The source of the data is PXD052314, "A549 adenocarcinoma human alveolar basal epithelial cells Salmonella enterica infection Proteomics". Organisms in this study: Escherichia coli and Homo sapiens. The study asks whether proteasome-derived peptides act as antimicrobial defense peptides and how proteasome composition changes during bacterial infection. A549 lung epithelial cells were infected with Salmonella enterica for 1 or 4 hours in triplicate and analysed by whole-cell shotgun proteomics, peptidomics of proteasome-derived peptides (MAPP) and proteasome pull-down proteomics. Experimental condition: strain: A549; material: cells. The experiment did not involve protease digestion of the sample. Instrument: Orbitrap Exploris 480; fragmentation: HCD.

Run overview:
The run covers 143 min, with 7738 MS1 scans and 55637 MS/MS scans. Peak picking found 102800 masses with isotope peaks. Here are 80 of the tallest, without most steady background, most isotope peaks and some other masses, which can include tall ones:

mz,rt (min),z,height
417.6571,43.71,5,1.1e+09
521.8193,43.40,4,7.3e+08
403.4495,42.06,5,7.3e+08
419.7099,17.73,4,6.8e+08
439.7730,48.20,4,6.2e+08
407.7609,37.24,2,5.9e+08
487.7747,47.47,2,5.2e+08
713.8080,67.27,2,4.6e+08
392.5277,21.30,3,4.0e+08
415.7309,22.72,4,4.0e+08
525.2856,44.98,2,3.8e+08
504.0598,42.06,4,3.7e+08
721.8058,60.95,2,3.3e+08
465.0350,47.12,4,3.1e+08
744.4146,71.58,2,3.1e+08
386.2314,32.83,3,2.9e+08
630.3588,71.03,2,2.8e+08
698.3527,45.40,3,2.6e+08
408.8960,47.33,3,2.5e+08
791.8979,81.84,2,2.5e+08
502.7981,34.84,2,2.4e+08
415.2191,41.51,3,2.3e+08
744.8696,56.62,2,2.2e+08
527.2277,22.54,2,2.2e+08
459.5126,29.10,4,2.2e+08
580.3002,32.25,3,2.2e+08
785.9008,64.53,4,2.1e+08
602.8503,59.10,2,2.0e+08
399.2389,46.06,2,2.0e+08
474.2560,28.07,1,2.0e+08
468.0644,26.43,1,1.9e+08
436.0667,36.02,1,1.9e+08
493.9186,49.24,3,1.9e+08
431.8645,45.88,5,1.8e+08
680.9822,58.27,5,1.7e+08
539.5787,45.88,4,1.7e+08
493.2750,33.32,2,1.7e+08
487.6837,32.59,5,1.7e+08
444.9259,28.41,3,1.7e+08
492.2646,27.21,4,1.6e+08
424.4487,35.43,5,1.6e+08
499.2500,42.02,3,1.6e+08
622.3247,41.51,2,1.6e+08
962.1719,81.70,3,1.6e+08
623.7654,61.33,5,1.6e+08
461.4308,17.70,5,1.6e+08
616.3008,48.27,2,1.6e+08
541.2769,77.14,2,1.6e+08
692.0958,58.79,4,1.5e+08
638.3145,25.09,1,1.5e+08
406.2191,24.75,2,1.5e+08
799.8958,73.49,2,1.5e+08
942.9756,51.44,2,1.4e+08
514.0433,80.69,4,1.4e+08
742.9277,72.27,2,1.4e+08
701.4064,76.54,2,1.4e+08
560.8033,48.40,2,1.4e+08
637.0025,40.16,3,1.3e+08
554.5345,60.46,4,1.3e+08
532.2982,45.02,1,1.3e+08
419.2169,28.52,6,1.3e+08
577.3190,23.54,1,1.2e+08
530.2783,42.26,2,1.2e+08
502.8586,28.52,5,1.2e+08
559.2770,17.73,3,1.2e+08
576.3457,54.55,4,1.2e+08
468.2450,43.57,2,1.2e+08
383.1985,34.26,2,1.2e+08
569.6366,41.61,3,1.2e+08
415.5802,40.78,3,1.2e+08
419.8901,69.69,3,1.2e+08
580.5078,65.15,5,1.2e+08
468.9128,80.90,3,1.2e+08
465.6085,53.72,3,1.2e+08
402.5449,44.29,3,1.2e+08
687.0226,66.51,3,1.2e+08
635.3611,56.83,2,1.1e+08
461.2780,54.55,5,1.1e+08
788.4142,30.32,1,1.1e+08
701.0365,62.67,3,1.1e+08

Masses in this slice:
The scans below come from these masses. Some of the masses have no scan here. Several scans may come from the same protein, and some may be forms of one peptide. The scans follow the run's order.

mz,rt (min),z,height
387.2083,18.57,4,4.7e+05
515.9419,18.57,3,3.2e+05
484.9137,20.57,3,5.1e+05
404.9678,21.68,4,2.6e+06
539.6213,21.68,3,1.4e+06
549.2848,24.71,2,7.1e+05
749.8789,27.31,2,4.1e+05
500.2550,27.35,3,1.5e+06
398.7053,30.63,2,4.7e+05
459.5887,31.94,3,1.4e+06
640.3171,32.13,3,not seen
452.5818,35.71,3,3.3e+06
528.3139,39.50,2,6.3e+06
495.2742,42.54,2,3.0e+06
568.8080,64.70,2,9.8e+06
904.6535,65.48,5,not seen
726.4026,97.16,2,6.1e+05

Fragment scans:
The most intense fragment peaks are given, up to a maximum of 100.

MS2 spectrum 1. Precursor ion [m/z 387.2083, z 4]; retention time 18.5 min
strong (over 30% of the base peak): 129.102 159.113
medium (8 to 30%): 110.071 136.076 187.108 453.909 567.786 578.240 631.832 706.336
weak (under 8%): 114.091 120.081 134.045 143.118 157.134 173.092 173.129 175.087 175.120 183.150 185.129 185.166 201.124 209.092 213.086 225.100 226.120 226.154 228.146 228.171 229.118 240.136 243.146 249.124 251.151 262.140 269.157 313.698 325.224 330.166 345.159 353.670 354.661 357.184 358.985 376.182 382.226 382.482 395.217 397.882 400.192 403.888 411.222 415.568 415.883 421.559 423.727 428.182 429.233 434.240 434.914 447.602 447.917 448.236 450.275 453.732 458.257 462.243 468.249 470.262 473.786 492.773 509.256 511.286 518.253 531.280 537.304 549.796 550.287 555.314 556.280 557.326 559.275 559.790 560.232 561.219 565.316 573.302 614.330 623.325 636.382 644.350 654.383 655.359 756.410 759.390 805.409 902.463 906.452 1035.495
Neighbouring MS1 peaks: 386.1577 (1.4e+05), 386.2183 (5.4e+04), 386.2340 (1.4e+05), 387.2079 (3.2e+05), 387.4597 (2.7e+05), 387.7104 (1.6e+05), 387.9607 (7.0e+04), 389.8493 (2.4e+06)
Explained peaks: 134.045: y1 +D | 262.140: y2 +K | 376.182: y3 +N | 578.240: y5 +SD | 706.336: y6 +K | 353.670: y6^2 | 805.409: y7 +V | 906.452: y8 +T | 453.732: y8^2 | 1035.495: y9 +E | 518.253: y9^2 | 567.786: y10^2 +V | 631.832: y11^2 +K | 421.559: y11^3 | 453.909: y12^3 +P | 187.108: b2 +SV | 560.232: y5-H2O | 561.219: y5-NH3 | 345.159: y6-NH3^2 | 559.275: y10-NH3^2 | 623.325: y11-NH3^2 | 159.113: a2 | 173.129: internal TV-CO | 201.124: internal TV | 226.154: internal PK | 228.171: internal KV | 229.118: internal VE | 243.146: internal NK | 325.224: internal VPK | 330.166: internal VET | 429.233: internal VETV | 555.314: internal PKVET | 654.383: internal PKVETV
Rank 1: SVPKVETVKSDNKD
Certainty: high, 99%

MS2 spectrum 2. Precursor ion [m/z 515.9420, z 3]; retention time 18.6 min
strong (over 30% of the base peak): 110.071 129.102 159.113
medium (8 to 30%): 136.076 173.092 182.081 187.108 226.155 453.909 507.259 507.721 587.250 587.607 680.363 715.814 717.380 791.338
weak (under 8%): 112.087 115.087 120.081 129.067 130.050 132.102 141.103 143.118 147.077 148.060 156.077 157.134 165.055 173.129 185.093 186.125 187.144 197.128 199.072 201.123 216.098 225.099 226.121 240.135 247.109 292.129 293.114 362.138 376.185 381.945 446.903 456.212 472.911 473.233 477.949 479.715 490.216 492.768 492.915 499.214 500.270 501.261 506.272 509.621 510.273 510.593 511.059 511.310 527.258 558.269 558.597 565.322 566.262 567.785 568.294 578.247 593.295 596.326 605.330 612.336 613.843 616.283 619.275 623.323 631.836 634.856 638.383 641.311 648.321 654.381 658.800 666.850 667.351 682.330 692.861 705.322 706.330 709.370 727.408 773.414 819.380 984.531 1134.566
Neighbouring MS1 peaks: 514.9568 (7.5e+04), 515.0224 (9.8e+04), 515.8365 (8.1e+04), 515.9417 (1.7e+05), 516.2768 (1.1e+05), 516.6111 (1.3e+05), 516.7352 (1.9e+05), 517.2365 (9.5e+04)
Same neutral mass as scan 1, in a different charge state and at about the same time. Shared peaks include that scan's b2, y3, y5, y6, y10^2, y11^2 and y12^3.
Explained peaks: 376.185: y3 +NKD | 578.247: y5 +SD | 706.330: y6 +K | 1134.566: y10 | 567.785: y10^2 | 631.836: y11^2 +K | 680.363: y12^2 +P | 453.909: y12^3 | 187.108: b2 +SV | 623.323: y11-NH3^2 | 159.113: a2 | 510.273: parent-NH3^3 | 773.414: parent^2
Rank 1: SVPKVETVKSDNKD
Certainty: fairly high, 90%

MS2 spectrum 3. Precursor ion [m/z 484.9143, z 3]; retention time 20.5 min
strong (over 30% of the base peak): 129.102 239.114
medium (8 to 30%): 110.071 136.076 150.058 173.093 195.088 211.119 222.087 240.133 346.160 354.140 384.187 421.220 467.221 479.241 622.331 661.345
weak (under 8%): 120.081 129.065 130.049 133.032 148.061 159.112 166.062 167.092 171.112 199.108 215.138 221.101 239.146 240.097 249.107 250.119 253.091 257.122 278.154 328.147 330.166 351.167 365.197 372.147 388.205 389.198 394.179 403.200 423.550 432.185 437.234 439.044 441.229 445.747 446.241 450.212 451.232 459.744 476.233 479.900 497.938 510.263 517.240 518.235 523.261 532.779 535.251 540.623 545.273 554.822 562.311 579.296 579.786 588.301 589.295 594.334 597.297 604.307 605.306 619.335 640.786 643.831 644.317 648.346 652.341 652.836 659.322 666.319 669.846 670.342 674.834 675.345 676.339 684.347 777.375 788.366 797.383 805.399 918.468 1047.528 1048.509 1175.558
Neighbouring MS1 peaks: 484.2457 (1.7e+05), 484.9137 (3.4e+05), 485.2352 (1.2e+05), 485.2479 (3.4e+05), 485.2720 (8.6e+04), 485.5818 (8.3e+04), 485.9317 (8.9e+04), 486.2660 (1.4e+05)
Explained peaks: no ion series assigned
Rank 1: none found

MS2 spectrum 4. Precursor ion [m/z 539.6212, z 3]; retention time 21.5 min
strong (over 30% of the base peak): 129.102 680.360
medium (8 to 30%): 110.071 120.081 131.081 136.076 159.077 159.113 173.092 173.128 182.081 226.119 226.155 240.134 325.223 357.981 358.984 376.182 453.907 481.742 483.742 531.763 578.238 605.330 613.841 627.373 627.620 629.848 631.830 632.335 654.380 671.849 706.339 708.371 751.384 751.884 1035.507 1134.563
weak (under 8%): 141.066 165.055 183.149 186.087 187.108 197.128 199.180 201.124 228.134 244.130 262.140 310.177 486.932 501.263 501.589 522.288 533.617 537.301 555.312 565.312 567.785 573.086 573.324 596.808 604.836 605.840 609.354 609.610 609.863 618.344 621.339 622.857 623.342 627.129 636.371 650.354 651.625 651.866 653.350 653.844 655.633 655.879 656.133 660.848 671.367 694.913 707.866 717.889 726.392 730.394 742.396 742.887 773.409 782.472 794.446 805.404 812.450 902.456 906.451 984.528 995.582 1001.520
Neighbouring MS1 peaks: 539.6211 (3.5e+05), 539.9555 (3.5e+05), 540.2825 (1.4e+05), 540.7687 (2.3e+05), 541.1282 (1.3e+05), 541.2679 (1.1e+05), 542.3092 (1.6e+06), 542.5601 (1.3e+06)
Against scan 2, the neutral mass is about 71.04 Da heavier. Recurring here: that scan's y3, y5, y6, y10, y10^2, y11^2, y12^2 and y12^3.
Explained peaks: 262.140: y2 +KD | 376.182: y3 +N | 578.238: y5 +SD | 706.339: y6 +K | 805.404: y7 +V | 906.451: y8 +T | 1134.563: y10 +VE | 567.785: y10^2 | 631.830: y11^2 +K | 680.360: y12^2 +P | 453.907: y12^3 | 486.932: y13^3 +V | 773.409: y14^2 +S | 159.077: b2 +AS | 812.450: b8 | 621.339: b12^2 | 244.130: y2-H2O | 671.849: y12-NH3^2 | 141.066: b2-H2O | 240.134: b3-H2O | 794.446: b8-H2O | 555.312: b11-NH3^2 | 131.081: a2 | 533.617: parent-H2O^3 | 325.223: internal VPK | 654.380: internal PKVETV | 632.335: y11^2 M+1
Rank 1: ASVPKVETVKSDNKD
Certainty: high, 99%

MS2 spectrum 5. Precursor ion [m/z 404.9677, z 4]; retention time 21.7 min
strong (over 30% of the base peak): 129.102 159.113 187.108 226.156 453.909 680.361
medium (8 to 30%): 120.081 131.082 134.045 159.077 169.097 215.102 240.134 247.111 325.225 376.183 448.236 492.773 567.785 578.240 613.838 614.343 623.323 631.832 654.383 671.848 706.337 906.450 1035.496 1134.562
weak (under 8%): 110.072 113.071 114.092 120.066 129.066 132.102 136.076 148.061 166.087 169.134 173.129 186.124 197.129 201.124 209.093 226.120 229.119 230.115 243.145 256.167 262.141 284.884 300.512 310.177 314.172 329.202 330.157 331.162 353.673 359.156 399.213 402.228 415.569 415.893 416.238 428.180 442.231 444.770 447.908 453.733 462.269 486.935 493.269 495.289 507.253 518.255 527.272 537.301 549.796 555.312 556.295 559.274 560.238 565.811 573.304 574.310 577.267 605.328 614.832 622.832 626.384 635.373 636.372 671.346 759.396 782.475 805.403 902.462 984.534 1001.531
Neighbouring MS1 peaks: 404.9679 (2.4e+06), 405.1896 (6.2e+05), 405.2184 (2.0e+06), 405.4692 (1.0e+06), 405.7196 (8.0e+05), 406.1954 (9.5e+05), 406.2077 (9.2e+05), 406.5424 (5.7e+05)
The same neutral mass as scan 4, in a different charge state and at about the same time. Shared peaks include that scan's y7, y8, y10, y10^2, y11^2, y12^2, y12^3 and y13^3.
Explained peaks: 134.045: y1 +D | 262.141: y2 +K | 376.183: y3 +N | 578.240: y5 +SD | 706.337: y6 +K | 353.673: y6^2 | 805.403: y7 +V | 906.450: y8 +T | 453.733: y8^2 | 1035.496: y9 +E | 518.255: y9^2 | 1134.562: y10 +V | 567.785: y10^2 | 631.832: y11^2 +K | 680.361: y12^2 +P | 453.909: y12^3 | 486.935: y13^3 +V | 159.077: b2 +AS | 359.156: y3-NH3 | 560.238: y5-H2O | 559.274: y10-NH3^2 | 622.832: y11-H2O^2 | 623.323: y11-NH3^2 | 671.346: y12-H2O^2 | 671.848: y12-NH3^2 | 240.134: b3-H2O | 555.312: b11-NH3^2 | 131.082: a2 | 325.225: internal VPK | 331.162: internal KSD | 654.383: internal PKVETV
Rank 1: ASVPKVETVKSDNKD
Certainty: high, 99%

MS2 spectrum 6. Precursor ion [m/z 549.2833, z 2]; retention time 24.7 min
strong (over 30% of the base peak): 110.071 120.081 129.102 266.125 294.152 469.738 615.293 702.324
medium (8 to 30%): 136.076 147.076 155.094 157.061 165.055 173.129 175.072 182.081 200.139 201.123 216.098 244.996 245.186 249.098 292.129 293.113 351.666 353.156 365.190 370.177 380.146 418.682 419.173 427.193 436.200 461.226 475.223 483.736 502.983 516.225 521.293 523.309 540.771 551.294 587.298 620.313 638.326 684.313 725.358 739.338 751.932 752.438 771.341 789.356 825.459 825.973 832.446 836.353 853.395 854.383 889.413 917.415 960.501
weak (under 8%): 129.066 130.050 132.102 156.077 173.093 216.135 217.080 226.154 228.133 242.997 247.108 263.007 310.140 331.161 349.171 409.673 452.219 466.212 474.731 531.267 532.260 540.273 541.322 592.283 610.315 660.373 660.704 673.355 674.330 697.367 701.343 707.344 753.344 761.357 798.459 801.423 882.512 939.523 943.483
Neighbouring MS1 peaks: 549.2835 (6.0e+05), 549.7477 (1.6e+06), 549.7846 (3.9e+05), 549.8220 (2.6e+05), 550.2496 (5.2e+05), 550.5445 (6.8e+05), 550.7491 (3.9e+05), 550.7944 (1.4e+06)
Explained peaks: 132.102: y1 +I | 245.186: y2 +L | 832.446: y7 | 960.501: y8 +Q | 266.125: b2 +HQ | 353.156: b3 +S | 739.338: b6 +KEE | 370.177: b6^2 | 427.193: b7^2 +N | 483.736: b8^2 +L | 943.483: y8-NH3 | 249.098: b2-NH3 | 592.283: b5-H2O | 836.353: b7-NH3 | 418.682: b7-NH3^2 | 474.731: b8-H2O^2 | 475.223: b8-NH3^2 | 540.273: parent-H2O^2 | 540.771: parent-NH3^2 | 110.071: imm. H
Rank 1: HQSKEENLI
Certainty: high, 99%

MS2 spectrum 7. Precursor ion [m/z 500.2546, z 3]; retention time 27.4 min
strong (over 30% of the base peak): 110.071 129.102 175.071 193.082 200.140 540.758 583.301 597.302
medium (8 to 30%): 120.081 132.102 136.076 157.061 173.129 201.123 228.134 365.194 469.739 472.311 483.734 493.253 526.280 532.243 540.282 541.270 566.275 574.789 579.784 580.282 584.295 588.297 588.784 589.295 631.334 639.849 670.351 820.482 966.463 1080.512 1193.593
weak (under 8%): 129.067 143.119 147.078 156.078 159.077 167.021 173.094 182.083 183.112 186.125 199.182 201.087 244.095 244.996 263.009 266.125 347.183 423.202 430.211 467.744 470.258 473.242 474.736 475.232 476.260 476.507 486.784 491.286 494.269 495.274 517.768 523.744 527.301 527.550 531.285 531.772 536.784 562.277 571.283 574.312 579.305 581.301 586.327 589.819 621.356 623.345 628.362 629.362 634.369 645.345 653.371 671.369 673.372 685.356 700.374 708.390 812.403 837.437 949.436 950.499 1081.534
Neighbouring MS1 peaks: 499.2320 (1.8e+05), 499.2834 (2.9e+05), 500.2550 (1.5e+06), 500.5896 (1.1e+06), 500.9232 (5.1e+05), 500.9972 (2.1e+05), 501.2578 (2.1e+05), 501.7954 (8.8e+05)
Explained peaks: 193.082: y2 +SS | 228.134: b2 +NL | 365.194: b3 +H | 493.253: b4 +Q | 580.282: b5 +S | 708.390: b6 +K | 837.437: b7 +E | 966.463: b8 +E | 483.734: b8^2 | 1080.512: b9 +N | 540.758: b9^2 | 1193.593: b10 +L | 597.302: b10^2 | 175.071: y2-H2O | 347.183: b3-H2O | 475.232: b4-H2O | 562.277: b5-H2O | 949.436: b8-NH3 | 474.736: b8-H2O^2 | 532.243: b9-NH3^2 | 588.297: b10-H2O^2 | 588.784: b10-NH3^2 | 200.140: a2 | 173.129: internal IS-CO | 183.112: internal IS-H2O | 201.123: internal IS | 244.095: internal EN | 266.125: internal HQ | 470.258: internal ENLI | 110.071: imm. H
Rank 1: NLHQSKEENLISS
Certainty: high, 99%

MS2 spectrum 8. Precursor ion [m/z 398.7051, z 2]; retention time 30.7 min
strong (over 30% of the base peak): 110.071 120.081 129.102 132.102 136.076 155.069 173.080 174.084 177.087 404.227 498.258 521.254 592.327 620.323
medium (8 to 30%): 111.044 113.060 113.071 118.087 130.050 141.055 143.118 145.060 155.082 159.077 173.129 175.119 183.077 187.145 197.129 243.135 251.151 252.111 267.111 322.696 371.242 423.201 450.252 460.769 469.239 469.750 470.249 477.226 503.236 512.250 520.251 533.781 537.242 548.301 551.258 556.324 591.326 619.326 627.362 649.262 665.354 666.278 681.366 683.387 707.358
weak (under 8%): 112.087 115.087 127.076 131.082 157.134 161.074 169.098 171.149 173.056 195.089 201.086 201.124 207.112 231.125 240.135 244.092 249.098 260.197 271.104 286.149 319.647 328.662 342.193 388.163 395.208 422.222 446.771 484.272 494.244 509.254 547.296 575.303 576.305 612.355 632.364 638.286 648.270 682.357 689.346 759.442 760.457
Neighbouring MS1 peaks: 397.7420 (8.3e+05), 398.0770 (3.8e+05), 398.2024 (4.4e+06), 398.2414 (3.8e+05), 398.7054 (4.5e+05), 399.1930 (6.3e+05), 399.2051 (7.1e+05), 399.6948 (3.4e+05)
Explained peaks: no ion series assigned
Rank 1: no peptide assigned

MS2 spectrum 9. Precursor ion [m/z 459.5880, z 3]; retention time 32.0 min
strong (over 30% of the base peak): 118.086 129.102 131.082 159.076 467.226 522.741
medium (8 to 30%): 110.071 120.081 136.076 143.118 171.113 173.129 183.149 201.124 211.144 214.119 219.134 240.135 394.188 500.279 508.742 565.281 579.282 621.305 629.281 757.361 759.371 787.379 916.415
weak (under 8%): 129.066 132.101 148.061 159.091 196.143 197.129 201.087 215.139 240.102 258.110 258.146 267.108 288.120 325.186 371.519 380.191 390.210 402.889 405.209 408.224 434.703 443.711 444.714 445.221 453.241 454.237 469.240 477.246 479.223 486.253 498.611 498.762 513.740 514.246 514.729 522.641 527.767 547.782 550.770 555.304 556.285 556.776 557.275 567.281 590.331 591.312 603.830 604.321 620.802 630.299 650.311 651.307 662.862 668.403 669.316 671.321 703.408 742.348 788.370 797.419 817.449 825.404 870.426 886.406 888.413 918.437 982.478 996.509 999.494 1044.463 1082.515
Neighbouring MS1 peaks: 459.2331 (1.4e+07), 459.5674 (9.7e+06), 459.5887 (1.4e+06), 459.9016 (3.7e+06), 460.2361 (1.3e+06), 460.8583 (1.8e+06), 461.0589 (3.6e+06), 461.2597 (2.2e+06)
Explained peaks: 132.101: y1 +L | 219.134: y2 +S | 453.241: y4 +PH | 669.316: y6 +SE | 797.419: y7 +K | 996.509: y9 +AQ | 498.762: y9^2 | 555.304: y10^2 +I | 603.830: y11^2 +P | 402.889: y11^3 | 171.113: b2 +AV | 201.124: y2-H2O | 651.307: y6-H2O | 390.210: y7-H2O^2 | 454.237: y8-H2O^2 | 143.118: a2 | 110.071: imm. H
Rank 1: AVPIAQKSEPHSL
Certainty: fairly high, 90%

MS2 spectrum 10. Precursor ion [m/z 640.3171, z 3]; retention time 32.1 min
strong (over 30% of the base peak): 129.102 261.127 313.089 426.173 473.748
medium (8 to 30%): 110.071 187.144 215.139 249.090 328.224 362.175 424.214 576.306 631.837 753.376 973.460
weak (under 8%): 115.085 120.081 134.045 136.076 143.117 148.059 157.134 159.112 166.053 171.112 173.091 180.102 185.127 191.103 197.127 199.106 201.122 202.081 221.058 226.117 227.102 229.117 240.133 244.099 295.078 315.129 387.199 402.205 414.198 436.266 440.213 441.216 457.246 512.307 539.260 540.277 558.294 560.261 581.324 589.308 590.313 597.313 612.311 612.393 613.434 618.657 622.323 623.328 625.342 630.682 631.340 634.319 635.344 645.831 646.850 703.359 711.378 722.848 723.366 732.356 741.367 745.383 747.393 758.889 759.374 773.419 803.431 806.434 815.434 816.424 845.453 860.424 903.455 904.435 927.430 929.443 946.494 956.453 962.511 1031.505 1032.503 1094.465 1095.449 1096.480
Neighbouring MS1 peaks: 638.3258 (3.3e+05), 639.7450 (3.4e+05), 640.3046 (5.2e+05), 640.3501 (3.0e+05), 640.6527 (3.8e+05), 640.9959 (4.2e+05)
Explained peaks: 946.494: y8 | 473.748: y8^2 | 645.831: y11^2 +KTD | 753.376: y13^2 +TN | 903.455: y16^2 +SNV | 315.129: b3 +[Acetyl]-ASN | 414.198: b4 +V | 973.460: b9 | 722.848: b13^2 | 457.246: y4-H2O | 173.091: a2 | 634.319: parent-H2O^3
Rank 1: [Acetyl]-ASNVTNKTDPRSMNSRV
Certainty: fairly high, 90%

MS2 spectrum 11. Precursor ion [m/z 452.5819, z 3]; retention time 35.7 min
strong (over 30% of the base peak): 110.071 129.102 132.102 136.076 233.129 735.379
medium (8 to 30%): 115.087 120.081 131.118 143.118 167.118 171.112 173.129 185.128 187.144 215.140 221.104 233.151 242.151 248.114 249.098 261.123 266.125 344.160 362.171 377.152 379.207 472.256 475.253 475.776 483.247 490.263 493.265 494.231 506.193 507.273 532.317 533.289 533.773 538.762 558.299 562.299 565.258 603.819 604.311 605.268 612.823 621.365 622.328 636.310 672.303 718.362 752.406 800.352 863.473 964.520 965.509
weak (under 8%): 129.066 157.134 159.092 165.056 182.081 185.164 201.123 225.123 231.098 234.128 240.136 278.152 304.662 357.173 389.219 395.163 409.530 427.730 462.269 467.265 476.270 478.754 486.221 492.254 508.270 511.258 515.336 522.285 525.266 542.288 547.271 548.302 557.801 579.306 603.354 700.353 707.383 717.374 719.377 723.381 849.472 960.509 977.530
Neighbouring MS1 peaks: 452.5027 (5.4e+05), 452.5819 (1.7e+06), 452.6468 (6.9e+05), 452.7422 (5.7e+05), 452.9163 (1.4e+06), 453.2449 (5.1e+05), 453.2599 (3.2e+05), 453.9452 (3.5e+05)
Explained peaks: 132.102: y1 +L | 233.151: y2 +T | 493.265: y4 +PY | 621.365: y5 +K | 849.472: y7 +EV | 977.530: y8 +Q | 557.801: y9^2 +H | 242.151: b2 +LQ | 379.207: b3 +H | 636.310: b5 +QE | 735.379: b6 +V | 863.473: b7 +K | 562.299: b9^2 +PY | 612.823: b10^2 +T | 215.140: y2-H2O | 475.253: y4-H2O | 603.354: y5-H2O | 225.123: b2-NH3 | 717.374: b6-H2O | 472.256: b8-NH3^2 | 603.819: b10-H2O^2 | 604.311: b10-NH3^2 | 707.383: a6 | 344.160: internal PYT-H2O | 362.171: internal PYT | 389.219: internal KPY | 490.263: internal KPYT | 110.071: imm. H | 136.076: imm. Y | 558.299: y9^2 M+1
Rank 1: LQHQEVKPYTL
Certainty: high, 99%

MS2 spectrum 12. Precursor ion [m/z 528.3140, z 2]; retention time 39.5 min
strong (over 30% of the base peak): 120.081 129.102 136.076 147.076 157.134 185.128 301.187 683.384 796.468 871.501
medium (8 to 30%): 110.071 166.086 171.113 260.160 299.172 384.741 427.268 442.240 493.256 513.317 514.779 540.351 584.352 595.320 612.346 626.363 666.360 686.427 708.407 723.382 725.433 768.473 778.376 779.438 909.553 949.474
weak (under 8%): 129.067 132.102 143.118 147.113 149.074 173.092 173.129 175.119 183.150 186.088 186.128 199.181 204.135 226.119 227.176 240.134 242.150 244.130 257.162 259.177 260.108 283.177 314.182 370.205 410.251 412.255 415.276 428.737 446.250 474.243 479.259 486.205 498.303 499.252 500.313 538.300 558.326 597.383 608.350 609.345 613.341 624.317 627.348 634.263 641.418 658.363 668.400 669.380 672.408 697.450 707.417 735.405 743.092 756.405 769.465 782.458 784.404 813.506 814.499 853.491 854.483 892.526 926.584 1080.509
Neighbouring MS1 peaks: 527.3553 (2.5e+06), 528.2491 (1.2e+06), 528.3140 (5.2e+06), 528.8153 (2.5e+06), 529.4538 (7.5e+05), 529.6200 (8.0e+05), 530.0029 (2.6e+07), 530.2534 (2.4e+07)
Explained peaks: no ion series assigned
Rank 1: unidentified

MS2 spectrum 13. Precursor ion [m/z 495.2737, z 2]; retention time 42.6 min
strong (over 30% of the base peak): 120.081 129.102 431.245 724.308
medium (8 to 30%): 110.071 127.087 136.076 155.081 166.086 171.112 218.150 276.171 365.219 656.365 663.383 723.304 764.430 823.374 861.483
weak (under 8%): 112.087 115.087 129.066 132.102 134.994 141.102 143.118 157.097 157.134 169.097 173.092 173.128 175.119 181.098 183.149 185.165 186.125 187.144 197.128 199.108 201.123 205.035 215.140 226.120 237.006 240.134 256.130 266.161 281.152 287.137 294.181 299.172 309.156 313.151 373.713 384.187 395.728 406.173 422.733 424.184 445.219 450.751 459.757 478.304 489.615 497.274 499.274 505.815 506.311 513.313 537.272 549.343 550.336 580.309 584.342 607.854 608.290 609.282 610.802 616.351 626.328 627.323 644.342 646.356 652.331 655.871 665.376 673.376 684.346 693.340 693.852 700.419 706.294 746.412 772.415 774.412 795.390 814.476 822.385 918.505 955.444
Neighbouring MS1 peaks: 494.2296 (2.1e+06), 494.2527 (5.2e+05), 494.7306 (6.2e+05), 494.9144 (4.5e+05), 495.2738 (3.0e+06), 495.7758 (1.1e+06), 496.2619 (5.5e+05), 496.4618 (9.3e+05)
Explained peaks: 218.150: y2 +KA | 365.219: y3 +F | 478.304: y4 +I | 549.343: y5 +A | 663.383: y6 +N | 764.430: y7 +T | 861.483: y8 +P | 431.245: y8^2 | 918.505: y9 +G | 459.757: y9^2 | 129.066: b2 +AG | 226.120: b3 +P | 450.751: b9^2 | 201.123: y2-NH3 | 646.356: y6-NH3 | 746.412: y7-H2O | 373.713: y7-H2O^2 | 422.733: y8-NH3^2 | 309.156: b4-H2O | 424.184: b5-NH3 | 256.130: internal GPT | 287.137: internal TNA | 299.172: internal NAI | 313.151: internal PTN | 384.187: internal PTNA | 497.274: internal PTNAI | 644.342: internal PTNAIF | 120.081: imm. F
Rank 1: AGPTNAIFKA
Certainty: high, 99%

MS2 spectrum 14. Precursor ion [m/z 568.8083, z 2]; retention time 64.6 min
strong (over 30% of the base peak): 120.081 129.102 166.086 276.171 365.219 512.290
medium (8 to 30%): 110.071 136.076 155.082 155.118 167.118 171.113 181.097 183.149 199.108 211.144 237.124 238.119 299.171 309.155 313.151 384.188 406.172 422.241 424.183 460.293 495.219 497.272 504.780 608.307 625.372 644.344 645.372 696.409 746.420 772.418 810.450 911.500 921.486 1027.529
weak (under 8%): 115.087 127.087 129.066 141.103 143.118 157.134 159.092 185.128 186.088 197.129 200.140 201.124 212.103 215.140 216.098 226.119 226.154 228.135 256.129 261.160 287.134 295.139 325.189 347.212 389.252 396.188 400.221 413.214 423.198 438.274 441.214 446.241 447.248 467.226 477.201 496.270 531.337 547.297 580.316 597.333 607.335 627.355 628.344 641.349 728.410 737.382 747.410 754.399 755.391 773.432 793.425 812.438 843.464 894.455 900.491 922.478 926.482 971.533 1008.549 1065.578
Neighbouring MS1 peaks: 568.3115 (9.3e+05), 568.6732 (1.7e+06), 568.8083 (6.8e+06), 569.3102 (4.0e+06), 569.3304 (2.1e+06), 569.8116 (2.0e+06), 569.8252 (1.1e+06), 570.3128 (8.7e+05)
Relative to scan 13, the neutral mass is about 147.07 Da heavier. The peaks in common include scan 13's b2 and b3. Moved by the same mass: that scan's y2 to 365.219 (y3 here), y3 to 512.290 (y4 here), y4 to 625.372 (y5 here), y5 to 696.409 (y6 here), y6 to 810.450 (y7 here).
Explained peaks: 166.086: y1 +F | 237.124: y2 +A | 365.219: y3 +K | 512.290: y4 +F | 625.372: y5 +I | 696.409: y6 +A | 810.450: y7 +N | 911.500: y8 +T | 1008.549: y9 +P | 504.780: y9^2 | 1065.578: y10 +G | 129.066: b2 +AG | 226.119: b3 +P | 441.214: b5 +TN | 900.491: b9 | 971.533: b10 +A | 793.425: y7-NH3 | 447.248: y8-H2O^2 | 496.270: y9-NH3^2 | 309.155: b4-H2O | 423.198: b5-H2O | 424.183: b5-NH3 | 495.219: b6-NH3 | 608.307: b7-NH3 | 413.214: a5 | 238.119: internal GPT-H2O | 256.129: internal GPT | 287.134: internal TNA | 295.139: internal PTN-H2O | 299.171: internal NAI | 313.151: internal PTN | 384.188: internal PTNA | 389.252: internal IFK | 400.221: internal TNAI | 446.241: internal NAIF | 460.293: internal AIFK | 497.272: internal PTNAI | 644.344: internal PTNAIF | 120.081: imm. F
Rank 1: AGPTNAIFKAF
Certainty: high, 99%

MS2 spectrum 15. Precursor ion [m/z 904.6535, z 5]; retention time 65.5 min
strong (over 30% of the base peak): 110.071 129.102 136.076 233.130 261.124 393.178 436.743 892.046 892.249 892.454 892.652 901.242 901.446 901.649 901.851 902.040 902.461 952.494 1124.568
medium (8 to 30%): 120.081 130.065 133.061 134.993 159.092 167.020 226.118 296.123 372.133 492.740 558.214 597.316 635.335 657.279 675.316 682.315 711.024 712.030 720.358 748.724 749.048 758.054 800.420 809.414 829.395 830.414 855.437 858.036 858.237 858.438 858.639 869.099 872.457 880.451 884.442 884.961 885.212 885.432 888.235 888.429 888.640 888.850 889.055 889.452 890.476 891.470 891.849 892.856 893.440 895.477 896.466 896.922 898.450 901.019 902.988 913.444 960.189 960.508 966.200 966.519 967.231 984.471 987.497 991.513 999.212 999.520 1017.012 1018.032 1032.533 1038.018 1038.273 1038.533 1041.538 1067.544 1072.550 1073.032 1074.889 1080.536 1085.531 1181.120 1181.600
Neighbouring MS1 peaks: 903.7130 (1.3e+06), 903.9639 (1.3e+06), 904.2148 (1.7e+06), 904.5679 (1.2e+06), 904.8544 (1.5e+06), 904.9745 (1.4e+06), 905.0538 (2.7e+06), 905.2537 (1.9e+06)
Explained peaks: no ion series assigned
Rank 1: no confident match

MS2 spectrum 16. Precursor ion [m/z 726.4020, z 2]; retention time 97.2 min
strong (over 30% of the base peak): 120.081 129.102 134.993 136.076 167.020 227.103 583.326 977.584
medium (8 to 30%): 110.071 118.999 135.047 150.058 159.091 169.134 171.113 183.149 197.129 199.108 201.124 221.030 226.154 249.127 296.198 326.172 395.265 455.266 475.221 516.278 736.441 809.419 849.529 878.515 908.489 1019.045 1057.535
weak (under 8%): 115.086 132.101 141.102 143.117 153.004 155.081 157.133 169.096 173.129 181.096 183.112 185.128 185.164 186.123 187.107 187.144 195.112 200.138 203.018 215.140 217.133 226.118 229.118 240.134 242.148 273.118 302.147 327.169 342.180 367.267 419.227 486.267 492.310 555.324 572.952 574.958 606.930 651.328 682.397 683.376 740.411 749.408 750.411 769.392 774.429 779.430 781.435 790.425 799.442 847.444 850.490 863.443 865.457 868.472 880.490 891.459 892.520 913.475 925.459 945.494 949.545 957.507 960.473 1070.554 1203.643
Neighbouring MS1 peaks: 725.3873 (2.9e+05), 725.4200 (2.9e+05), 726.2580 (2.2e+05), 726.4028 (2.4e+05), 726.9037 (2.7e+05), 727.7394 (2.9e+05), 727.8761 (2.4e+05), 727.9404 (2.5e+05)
Explained peaks: 150.058: y1 +M | 249.127: y2 +V | 475.221: y4 +PE | 863.443: y7 +FLQ | 1057.535: y9 +PP | 197.129: b2 +PV | 296.198: b3 +V | 395.265: b4 +V | 736.441: b7 +PPF | 849.529: b8 +L | 977.584: b9 +Q | 169.134: a2 | 326.172: internal PEV | 342.180: internal PPF | 455.266: internal PPFL | 583.326: internal PPFLQ | 120.081: imm. F
Rank 1: PVVVPPFLQPEVM
Certainty: high, 99%

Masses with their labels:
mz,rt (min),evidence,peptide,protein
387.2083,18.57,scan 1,SVPKVETVKSDNKD,EIF5
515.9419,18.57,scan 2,SVPKVETVKSDNKD,EIF5
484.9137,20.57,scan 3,no label,-
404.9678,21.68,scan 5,ASVPKVETVKSDNKD,EIF5
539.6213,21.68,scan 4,ASVPKVETVKSDNKD,EIF5
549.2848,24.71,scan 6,HQSKEENLI,NUBP1
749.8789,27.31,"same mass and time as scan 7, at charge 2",NLHQSKEENLISS,NUBP1
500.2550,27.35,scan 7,NLHQSKEENLISS,NUBP1
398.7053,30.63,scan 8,no label,-
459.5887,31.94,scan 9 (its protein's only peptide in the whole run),AVPIAQKSEPHSL,DIABLO (rests on one peptide)
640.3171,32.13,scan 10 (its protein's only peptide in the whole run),[Acetyl]-ASNVTNKTDPRSMNSRV,HNRNPC (rests on one peptide)
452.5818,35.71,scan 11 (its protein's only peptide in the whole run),LQHQEVKPYTL,MTHFS (rests on one peptide)
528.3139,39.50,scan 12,no label,-
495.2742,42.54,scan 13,AGPTNAIFKA,PCBP2
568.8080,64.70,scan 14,AGPTNAIFKAF,PCBP2
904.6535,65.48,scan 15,no label,-
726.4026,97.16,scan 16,PVVVPPFLQPEVM,"CSN2 of Bos taurus, a contaminant"

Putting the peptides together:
- Scans 1, 2, 4 and 5: 2 peptides of Eukaryotic translation initiation factor 5 (EIF5, P55010). These scans cover residues 409-423 of its 431 residues.
- Scans 6 and 7: 2 peptides of Cytosolic Fe-S cluster assembly factor NUBP1 (NUBP1, P53384). These scans cover residues 308-320 of its 320 residues.
- Scans 13 and 14: 2 peptides of Poly(rC)-binding protein 2 (PCBP2, Q15366). These scans cover residues 62-72 of its 365 residues.